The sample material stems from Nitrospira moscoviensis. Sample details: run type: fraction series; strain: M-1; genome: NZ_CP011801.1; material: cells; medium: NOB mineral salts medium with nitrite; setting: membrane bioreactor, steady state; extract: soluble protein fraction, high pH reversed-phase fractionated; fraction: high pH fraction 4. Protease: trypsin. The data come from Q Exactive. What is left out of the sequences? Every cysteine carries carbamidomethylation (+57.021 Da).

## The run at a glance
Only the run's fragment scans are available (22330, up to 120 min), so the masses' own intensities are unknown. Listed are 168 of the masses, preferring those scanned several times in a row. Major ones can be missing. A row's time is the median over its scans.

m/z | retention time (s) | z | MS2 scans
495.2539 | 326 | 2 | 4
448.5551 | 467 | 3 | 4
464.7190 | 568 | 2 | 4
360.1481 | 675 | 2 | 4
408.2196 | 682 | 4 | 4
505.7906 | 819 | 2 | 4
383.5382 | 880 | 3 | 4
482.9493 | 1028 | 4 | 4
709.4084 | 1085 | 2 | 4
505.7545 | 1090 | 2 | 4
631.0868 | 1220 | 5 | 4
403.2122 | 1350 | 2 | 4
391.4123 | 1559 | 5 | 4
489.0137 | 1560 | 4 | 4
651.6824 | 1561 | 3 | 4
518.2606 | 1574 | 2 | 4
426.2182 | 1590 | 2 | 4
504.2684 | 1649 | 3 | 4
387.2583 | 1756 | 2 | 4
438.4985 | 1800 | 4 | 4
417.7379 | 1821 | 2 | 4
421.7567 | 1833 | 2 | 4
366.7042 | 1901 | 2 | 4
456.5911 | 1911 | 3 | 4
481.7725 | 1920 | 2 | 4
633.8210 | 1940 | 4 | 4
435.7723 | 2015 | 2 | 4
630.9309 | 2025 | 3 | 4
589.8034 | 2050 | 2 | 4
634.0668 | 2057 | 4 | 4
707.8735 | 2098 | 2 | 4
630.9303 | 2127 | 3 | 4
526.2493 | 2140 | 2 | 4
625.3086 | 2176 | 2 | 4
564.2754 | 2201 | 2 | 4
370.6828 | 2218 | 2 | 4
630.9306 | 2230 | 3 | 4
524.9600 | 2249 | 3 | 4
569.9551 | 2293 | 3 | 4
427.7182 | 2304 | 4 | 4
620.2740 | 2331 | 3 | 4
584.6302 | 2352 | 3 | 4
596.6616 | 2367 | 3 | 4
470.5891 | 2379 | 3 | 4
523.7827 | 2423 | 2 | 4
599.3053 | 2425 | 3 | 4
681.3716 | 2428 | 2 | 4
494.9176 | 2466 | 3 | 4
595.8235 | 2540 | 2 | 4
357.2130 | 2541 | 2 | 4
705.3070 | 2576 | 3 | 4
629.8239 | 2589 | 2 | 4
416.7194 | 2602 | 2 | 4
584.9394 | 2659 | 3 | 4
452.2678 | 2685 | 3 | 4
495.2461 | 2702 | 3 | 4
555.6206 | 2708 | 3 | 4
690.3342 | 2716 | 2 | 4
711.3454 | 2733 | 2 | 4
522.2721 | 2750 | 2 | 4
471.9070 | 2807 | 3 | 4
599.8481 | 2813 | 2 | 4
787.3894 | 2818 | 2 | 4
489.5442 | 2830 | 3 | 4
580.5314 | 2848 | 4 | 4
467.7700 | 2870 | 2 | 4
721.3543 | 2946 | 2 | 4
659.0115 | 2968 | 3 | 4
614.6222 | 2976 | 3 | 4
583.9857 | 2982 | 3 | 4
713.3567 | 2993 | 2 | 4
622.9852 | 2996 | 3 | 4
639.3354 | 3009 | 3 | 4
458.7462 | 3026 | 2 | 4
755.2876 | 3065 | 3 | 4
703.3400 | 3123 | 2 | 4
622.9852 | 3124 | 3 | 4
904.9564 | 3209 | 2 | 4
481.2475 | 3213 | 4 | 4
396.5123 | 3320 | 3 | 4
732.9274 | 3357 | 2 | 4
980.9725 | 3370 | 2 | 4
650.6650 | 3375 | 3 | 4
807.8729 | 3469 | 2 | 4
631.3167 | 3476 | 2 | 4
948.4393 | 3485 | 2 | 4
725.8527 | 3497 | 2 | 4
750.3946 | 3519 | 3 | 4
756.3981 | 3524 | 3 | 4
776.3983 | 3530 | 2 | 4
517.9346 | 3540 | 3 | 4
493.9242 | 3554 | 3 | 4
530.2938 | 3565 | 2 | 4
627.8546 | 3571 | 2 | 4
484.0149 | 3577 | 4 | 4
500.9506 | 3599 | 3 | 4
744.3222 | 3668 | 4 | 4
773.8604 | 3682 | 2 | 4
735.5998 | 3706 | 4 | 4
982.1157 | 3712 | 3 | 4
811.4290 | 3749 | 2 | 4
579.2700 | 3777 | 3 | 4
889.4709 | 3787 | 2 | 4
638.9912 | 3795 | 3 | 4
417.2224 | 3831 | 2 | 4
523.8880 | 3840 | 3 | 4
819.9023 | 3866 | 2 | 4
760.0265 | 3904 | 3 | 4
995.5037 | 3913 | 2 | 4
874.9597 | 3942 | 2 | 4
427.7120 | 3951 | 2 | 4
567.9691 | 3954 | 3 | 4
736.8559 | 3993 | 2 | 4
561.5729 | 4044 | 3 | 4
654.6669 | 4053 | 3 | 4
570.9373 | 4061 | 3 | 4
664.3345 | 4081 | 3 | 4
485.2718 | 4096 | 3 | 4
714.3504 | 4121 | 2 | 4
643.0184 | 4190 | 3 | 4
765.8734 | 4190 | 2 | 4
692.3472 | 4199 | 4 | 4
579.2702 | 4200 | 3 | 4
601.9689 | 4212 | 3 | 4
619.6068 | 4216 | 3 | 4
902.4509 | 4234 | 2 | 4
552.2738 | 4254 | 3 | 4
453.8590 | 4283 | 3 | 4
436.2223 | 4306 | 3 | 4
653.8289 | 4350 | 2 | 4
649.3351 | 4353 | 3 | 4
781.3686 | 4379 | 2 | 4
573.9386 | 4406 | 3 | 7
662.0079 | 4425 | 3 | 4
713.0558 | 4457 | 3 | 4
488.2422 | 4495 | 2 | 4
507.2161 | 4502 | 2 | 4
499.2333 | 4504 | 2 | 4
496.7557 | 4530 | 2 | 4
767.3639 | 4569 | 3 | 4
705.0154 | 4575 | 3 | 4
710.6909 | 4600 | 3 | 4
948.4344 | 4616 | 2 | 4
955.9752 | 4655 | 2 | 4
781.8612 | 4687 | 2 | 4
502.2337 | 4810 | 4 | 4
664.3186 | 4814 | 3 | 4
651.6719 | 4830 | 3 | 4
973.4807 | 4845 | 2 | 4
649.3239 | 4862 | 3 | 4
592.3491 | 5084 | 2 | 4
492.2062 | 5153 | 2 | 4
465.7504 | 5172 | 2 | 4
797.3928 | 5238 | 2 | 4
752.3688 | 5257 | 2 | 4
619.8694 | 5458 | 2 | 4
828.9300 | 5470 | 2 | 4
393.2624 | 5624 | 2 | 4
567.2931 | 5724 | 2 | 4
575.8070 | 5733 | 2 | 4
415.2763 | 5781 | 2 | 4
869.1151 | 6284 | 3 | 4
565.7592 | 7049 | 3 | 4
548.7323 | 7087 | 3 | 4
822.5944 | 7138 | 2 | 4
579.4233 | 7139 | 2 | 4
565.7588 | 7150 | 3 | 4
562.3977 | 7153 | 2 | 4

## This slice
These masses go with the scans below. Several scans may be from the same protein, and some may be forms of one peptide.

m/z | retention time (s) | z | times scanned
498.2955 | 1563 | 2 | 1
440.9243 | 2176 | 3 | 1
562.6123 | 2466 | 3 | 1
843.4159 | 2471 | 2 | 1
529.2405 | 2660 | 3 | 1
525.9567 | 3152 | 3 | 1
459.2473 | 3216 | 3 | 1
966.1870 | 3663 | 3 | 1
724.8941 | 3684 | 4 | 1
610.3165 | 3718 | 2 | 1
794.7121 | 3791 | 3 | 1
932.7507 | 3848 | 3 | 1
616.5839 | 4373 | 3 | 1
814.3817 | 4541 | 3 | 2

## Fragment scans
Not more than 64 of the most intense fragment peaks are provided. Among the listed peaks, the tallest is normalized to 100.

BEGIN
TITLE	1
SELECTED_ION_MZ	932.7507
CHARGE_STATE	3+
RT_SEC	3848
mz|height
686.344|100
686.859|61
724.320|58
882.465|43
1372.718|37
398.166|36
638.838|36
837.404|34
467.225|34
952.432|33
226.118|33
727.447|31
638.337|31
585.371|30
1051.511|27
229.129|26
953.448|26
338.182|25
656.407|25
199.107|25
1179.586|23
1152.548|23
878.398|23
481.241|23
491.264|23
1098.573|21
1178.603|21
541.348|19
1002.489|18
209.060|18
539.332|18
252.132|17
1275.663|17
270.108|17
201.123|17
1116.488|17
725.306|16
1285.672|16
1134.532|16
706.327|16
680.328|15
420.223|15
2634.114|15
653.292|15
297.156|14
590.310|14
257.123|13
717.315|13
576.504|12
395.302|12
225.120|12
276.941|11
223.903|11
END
Ranking: no peptide assigned

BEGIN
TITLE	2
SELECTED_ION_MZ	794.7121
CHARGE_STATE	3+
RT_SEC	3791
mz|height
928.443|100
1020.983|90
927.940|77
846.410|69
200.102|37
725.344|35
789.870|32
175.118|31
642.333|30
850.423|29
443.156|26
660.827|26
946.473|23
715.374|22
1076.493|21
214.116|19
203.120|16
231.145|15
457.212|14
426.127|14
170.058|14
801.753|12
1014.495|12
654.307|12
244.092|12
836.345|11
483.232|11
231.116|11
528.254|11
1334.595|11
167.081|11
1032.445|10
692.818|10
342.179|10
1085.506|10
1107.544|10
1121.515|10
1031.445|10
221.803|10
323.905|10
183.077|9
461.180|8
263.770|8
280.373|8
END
Ranking: {"AAAQWYLEEGREQPVYCGVR": 0.99}
Identified fragments:
| m/z | ion |
|---|---|
| 175.118 | y1+ |
| 200.102 | int. AQ |
| 214.116 | b3+ |
| 342.179 | b4+ |
| 528.254 | b5+ |
| 654.307 | y5+ |
| 660.827 | y11++ |
| 725.344 | y12++ |
| 789.870 | y13++ |
| 846.410 | y14++ |
| 850.423 | y7+ |
| 927.940 | y15++ |
| 928.443 | y15++ M+1 |
| 1020.983 | y16++ |
| 1076.493 | y17-NH3++ |
| 1107.544 | y9+ |

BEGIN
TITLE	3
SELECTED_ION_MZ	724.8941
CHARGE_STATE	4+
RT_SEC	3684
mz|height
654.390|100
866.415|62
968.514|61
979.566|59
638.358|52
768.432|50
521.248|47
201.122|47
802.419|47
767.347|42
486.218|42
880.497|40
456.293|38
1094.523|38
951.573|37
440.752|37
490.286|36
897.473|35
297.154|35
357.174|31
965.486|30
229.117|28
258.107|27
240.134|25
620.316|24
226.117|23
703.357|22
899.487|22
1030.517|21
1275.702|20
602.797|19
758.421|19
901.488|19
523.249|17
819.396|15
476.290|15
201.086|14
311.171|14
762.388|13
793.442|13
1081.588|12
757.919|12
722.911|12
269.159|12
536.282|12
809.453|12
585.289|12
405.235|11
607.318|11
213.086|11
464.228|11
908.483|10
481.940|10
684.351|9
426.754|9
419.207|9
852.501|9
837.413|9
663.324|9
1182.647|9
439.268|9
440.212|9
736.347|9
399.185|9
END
Ranking: {"KADRPAVAAVPAGAPAAAETIAENPTPAIR": 0.90}
Identified fragments:
| m/z | ion |
|---|---|
| 201.086 | int. AE |
| 226.117 | int. PAG |
| 240.134 | int. APA |
| 297.154 | b3-H2O+ |
| 311.171 | b6-H2O++ |
| 405.235 | b8++ |
| 439.268 | y4-NH3+ |
| 440.212 | int. PAAAE |
| 440.752 | b9++ |
| 456.293 | y4+ |
| 481.940 | b16+++ |
| 490.286 | b10++ |
| 638.358 | b14++ |
| 654.390 | y6+ |
| 757.919 | b17++ |
| 758.421 | b17++ M+1 |
| 768.432 | y7+ |
| 793.442 | b18++ |
| 802.419 | y16-H2O++ |
| 809.453 | b8+ |
| 852.501 | a9+ |
| 880.497 | b9+ |
| 897.473 | y8+ |
| 899.487 | b20-H2O++ |
| 908.483 | b20++ |
| 951.573 | a10+ |
| 968.514 | y9+ |
| 979.566 | b10+ |
| 1081.588 | y10+ |
| 1182.647 | y11+ |
| 1275.702 | b14+ |
Apparently also in the isolation window: DIQEVVM[+15.9949]VGGMTR (2+), giving b2+ 229.117, b3+ 357.174, y4+ 464.228, b4+ 486.218, y5+ 521.248, b5+ 585.289, y6+ 620.316, b6+ 684.351, y7+ 767.347, y8+ 866.415, y9+ 965.486, y10+ 1094.523

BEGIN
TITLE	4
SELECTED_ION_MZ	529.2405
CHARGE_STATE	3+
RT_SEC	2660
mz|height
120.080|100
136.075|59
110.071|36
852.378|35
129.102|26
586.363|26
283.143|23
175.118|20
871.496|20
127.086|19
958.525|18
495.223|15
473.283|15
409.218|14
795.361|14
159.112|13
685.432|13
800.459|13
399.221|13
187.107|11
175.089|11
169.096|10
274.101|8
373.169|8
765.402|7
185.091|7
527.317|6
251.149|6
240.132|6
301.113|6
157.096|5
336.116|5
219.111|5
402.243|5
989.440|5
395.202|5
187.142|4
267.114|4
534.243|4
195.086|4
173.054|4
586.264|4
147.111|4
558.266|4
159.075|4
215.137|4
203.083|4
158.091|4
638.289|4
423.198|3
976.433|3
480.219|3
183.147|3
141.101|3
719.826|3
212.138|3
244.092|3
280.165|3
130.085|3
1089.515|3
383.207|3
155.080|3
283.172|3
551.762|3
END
Ranking: {"FYGDLHGPSSDAYR at M+1": 0.85}
Identified fragments:
| m/z | ion |
|---|---|
| 110.071 | immonium H |
| 120.080 | immonium F |
| 127.086 | int. GP-CO |
| 136.075 | immonium Y |
| 155.080 | int. GP |
| 157.096 | int. PS-CO |
| 158.091 | y1-NH3+ |
| 173.054 | int. GD |
| 175.118 | y1+ |
| 185.091 | int. PS |
| 195.086 | int. HG |
| 251.149 | int. LH |
| 274.101 | int. SDA |
| 283.143 | a2+ |
| 336.116 | int. YGD |
| 409.218 | y3+ |
| 423.198 | int. GDLH |
| 495.223 | y9++ |
| 551.762 | y10++ |
| 795.361 | y7+ |
| 852.378 | y8+ |
| 989.440 | y9+ |

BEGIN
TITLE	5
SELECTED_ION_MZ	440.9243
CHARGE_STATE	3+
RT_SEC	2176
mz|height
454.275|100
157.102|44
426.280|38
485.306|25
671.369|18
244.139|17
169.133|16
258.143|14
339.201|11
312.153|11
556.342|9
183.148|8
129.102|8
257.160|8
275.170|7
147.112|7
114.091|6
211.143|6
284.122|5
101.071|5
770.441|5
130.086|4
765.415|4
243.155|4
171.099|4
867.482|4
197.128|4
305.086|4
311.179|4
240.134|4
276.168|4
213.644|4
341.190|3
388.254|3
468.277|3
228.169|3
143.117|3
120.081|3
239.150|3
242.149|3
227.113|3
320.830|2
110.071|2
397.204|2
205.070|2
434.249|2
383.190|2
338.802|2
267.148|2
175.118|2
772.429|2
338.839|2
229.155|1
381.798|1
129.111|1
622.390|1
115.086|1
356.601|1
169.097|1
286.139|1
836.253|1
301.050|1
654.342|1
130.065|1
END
Ranking: {"QIGALLEAIHQK": 0.85}
Identified fragments:
| m/z | ion |
|---|---|
| 101.071 | a1+ |
| 110.071 | immonium H |
| 129.102 | y1-H2O+ |
| 130.086 | y1-NH3+ |
| 147.112 | y1+ |
| 242.149 | b2+ |
| 257.160 | y2-H2O+ |
| 258.143 | y2-NH3+ |
| 275.170 | y2+ |

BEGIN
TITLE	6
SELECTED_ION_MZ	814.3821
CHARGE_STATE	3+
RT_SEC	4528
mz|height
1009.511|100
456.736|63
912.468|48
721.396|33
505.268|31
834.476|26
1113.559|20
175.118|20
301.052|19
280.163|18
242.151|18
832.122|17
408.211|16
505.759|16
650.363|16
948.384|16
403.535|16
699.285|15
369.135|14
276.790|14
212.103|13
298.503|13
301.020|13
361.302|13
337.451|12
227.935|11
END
Ranking: {"EQFGNEQDPLCLPPPGQGAMVR at M+1": 0.60}
Identified fragments:
| m/z | ion |
|---|---|
| 175.118 | y1+ |
| 408.211 | y8++ |
| 456.736 | y9++ |
| 505.268 | y10++ |
| 912.468 | y9+ |
| 1009.511 | y10+ |

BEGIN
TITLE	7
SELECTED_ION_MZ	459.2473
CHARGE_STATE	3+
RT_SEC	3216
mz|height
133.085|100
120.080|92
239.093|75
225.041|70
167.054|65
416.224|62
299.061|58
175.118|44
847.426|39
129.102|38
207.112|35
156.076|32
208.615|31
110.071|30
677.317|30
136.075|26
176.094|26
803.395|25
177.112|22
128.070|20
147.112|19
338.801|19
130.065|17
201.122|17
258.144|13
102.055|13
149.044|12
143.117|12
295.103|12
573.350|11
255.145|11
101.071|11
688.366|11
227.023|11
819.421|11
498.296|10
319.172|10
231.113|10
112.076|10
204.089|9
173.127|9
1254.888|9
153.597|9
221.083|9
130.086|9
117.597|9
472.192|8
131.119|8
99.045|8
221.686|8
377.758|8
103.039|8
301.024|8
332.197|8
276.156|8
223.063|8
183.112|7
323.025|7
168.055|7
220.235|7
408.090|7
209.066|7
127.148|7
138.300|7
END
Ranking: {"RYLEDLGIPGSR": 0.90}
Identified fragments:
| m/z | ion |
|---|---|
| 102.055 | immonium E |
| 136.075 | immonium Y |
| 175.118 | y1+ |
| 208.615 | y4++ |
| 319.172 | y3+ |
| 416.224 | y4+ |
| 677.317 | b5+ |
| 688.366 | p++ |
| 847.426 | b7+ |

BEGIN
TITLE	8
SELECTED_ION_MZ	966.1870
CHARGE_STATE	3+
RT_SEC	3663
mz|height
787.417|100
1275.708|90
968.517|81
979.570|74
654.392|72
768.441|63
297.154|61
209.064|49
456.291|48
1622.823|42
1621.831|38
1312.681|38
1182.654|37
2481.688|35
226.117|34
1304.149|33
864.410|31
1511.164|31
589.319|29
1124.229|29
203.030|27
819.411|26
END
The same neutral mass as scan 3, in a different charge state and at about the same time. The peaks in common include that scan's b10+, b14+, y4+, y6+, y7+, y9+ and y11+.
Ranking: {"KADRPAVAAVPAGAPAAAETIAENPTPAIR": 0.60}
Identified fragments:
| m/z | ion |
|---|---|
| 226.117 | int. PAG |
| 297.154 | b3-H2O+ |
| 456.291 | y4+ |
| 654.392 | y6+ |
| 768.441 | y7+ |
| 968.517 | y9+ |
| 979.570 | b10+ |
| 1182.654 | y11+ |
| 1275.708 | b14+ |
| 1621.831 | y16+ |
| 1622.823 | y16+ M+1 |

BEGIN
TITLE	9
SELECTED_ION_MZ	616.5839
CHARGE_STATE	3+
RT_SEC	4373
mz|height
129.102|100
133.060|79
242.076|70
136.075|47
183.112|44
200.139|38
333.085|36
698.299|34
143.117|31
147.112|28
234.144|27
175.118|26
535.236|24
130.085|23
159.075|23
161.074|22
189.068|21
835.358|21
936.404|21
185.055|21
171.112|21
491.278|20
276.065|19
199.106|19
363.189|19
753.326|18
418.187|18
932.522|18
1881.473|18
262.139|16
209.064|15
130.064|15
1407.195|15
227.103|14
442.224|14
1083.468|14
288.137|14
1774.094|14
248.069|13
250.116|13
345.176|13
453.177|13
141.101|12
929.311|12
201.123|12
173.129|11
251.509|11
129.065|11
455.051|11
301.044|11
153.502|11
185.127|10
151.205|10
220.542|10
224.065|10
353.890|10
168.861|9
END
Ranking: {"DCGMVAMFTHYGDESK": 0.99}
Identified fragments:
| m/z | ion |
|---|---|
| 129.102 | y1-H2O+ |
| 130.085 | y1-NH3+ |
| 136.075 | immonium Y |
| 147.112 | y1+ |
| 234.144 | y2+ |
| 248.069 | a2+ |
| 276.065 | b2+ |
| 288.137 | int. GMV |
| 333.085 | b3+ |
| 345.176 | y3-H2O+ |
| 363.189 | y3+ |
| 418.187 | y7++ |
| 535.236 | y5+ |
| 698.299 | y6+ |
| 835.358 | y7+ |
| 936.404 | y8+ |
| 1083.468 | y9+ |

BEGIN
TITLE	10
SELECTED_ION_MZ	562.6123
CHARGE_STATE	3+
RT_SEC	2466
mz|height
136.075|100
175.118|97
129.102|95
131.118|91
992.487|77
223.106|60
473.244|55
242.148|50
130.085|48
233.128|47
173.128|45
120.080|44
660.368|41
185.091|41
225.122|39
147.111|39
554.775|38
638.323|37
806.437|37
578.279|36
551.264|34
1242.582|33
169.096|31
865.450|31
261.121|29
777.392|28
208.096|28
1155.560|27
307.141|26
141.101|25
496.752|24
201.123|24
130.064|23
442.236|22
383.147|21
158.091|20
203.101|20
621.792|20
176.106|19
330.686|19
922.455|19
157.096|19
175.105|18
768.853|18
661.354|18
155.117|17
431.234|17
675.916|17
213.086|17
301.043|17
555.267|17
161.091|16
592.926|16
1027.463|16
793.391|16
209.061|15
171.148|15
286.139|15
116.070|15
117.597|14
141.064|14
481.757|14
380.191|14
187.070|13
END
Ranking: {"IQTTSYGEVRPFCK": 0.99}
Identified fragments:
| m/z | ion |
|---|---|
| 120.080 | immonium F |
| 129.102 | y1-H2O+ |
| 130.085 | y1-NH3+ |
| 136.075 | immonium Y |
| 147.111 | y1+ |
| 225.122 | b2-NH3+ |
| 242.148 | b2+ |
| 286.139 | int. GEV |
| 307.141 | y2+ |
| 442.236 | int. GEVR |
| 496.752 | y8++ |
| 551.264 | y4+ |
| 578.279 | y9++ |
| 621.792 | y10++ |
| 806.437 | y6+ |
| 992.487 | y8+ |
| 1155.560 | y9+ |
| 1242.582 | y10+ |

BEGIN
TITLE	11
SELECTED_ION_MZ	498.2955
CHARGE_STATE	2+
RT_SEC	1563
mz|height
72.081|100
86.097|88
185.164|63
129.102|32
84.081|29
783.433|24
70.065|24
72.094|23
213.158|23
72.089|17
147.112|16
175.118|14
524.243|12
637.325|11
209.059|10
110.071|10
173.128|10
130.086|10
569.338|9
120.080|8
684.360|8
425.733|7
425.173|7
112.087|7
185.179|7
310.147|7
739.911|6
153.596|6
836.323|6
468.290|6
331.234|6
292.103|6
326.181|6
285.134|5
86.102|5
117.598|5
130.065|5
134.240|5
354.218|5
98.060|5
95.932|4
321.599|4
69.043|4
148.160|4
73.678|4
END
Ranking: {"VLVDTHALK": 0.99}
Identified fragments:
| m/z | ion |
|---|---|
| 72.081 | immonium V |
| 84.081 | immonium K-NH3 |
| 86.097 | immonium L/I |
| 110.071 | immonium H |
| 129.102 | y1-H2O+ |
| 130.086 | y1-NH3+ |
| 147.112 | y1+ |
| 185.164 | a2+ |
| 213.158 | b2+ |
| 310.147 | int. THA |
| 331.234 | y3+ |
| 425.173 | int. DTHA |
| 468.290 | y4+ |
| 569.338 | y5+ |
| 684.360 | y6+ |
| 783.433 | y7+ |

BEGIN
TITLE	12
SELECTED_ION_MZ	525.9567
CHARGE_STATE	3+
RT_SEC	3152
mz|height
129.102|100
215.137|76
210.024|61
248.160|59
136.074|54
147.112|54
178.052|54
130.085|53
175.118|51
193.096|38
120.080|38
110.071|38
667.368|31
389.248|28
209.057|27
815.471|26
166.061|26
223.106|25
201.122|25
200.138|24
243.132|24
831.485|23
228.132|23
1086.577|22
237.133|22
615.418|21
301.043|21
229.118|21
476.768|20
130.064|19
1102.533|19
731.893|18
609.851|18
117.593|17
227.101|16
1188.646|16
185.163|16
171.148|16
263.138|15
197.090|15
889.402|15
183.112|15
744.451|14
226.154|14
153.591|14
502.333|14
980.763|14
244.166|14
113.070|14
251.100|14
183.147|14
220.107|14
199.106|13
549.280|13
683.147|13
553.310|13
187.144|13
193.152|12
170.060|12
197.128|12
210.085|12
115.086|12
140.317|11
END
Ranking: {"LEDLTSRGETLLTK": 0.99}
Identified fragments:
| m/z | ion |
|---|---|
| 129.102 | y1-H2O+ |
| 130.085 | y1-NH3+ |
| 147.112 | y1+ |
| 215.137 | a2+ |
| 243.132 | b2+ |
| 248.160 | y2+ |
| 553.310 | y10++ |
| 609.851 | y11++ |
| 667.368 | y12++ |
| 731.893 | y13++ |
| 1102.533 | b10+ |

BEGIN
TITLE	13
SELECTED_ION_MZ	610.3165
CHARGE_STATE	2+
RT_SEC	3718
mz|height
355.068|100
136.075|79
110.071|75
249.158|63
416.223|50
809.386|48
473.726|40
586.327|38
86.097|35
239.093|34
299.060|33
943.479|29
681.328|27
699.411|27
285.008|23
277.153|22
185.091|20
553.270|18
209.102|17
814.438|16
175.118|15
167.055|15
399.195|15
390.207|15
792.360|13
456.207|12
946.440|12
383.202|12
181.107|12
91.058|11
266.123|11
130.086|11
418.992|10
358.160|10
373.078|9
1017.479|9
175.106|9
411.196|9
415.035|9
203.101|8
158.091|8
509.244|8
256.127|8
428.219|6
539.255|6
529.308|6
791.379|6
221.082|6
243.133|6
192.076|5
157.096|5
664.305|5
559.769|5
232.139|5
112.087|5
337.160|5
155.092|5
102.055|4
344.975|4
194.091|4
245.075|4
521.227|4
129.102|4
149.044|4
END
Against scan 7, the neutral mass is about 156.10 Da lighter. The peaks in common include scan 7's y1+ and y4+. Shifted by that mass: that scan's b5+ to 521.227 (b4+ here).
Ranking: {"YLEDLGIPGSR": 0.99}
Identified fragments:
| m/z | ion |
|---|---|
| 86.097 | immonium L/I |
| 102.055 | immonium E |
| 112.087 | immonium R-NH3 |
| 136.075 | immonium Y |
| 158.091 | y1-NH3+ |
| 175.118 | y1+ |
| 249.158 | a2+ |
| 277.153 | b2+ |
| 358.160 | int. LED |
| 399.195 | y4-NH3+ |
| 416.223 | y4+ |
| 521.227 | b4+ |
| 529.308 | y5+ |
| 586.327 | y6+ |
| 699.411 | y7+ |
| 814.438 | y8+ |
| 943.479 | y9+ |

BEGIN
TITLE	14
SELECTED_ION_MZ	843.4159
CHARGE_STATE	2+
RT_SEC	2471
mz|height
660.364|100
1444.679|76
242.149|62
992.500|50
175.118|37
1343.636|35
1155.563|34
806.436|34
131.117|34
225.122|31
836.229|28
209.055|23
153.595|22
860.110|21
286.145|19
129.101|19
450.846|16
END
Same neutral mass as scan 10, in a different charge state and at about the same time. The peaks in common include that scan's b2+, y6+, y8+ and y9+.
Ranking: {"IQTTSYGEVRPFCK": 0.90}
Identified fragments:
| m/z | ion |
|---|---|
| 129.101 | y1-H2O+ |
| 225.122 | b2-NH3+ |
| 242.149 | b2+ |
| 806.436 | y6+ |
| 992.500 | y8+ |
| 1155.563 | y9+ |
| 1343.636 | y11+ |
| 1444.679 | y12+ |

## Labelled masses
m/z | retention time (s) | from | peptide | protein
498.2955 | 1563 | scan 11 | VLVDTHALK | Uncharacterized protein (A0A0K2G8B8)
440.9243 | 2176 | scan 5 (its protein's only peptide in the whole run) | QIGALLEAIHQK | Hemerythrin-like domain-containing protein (A0A0K2GHI6) (rests on one peptide)
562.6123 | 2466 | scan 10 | IQTTSYGEVRPFCK | pal
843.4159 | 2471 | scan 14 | IQTTSYGEVRPFCK | pal
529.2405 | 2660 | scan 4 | FYGDLHGPSSDAYR at M+1 | Glutathionylspermidine synthase pre-ATP-grasp-like domain-containing protein (A0A0K2GHR0)
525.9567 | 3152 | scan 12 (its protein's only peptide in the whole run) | LEDLTSRGETLLTK | Putative ABC transporter, periplasmic substrate-binding protein, MCE domain-containing (A0A0K2GB24) (rests on one peptide)
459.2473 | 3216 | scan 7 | RYLEDLGIPGSR | pal
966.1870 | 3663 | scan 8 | KADRPAVAAVPAGAPAAAETIAENPTPAIR (uncertain) | Uncharacterized protein (A0A0K2G8B8), if the peptide is right
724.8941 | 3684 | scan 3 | KADRPAVAAVPAGAPAAAETIAENPTPAIR | Uncharacterized protein (A0A0K2G8B8)
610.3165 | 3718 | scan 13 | YLEDLGIPGSR | pal
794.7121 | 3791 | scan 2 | AAAQWYLEEGREQPVYCGVR | Glycosyltransferase RgtA/B/C/D-like domain-containing protein (A0A0K2GGM0)
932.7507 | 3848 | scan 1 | unlabelled | -
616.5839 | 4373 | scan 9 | DCGMVAMFTHYGDESK | Glycosyltransferase RgtA/B/C/D-like domain-containing protein (A0A0K2GGM0)
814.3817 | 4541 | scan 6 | EQFGNEQDPLCLPPPGQGAMVR at M+1 (uncertain) | Uncharacterized protein (A0A0K2G8B8), if the peptide is right

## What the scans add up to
- Scans 2 and 9: 2 peptides of Glycosyltransferase RgtA/B/C/D-like domain-containing protein (NITMOv2_3375, A0A0K2GGM0). These scans cover residues 395-430 of its 550 residues.
- Scans 3 and 11: 2 peptides of Uncharacterized protein (NITMOv2_0744, A0A0K2G8B8). These scans cover residues 206-235 and 435-443 of its 666 residues. Scans 6 and 8 may belong here too.
- Scans 7, 10, 13 and 14: 3 peptides of Peptidoglycan-associated lipoprotein (pal, A0A0K2GHI1). These scans cover residues 190-215 of its 233 residues.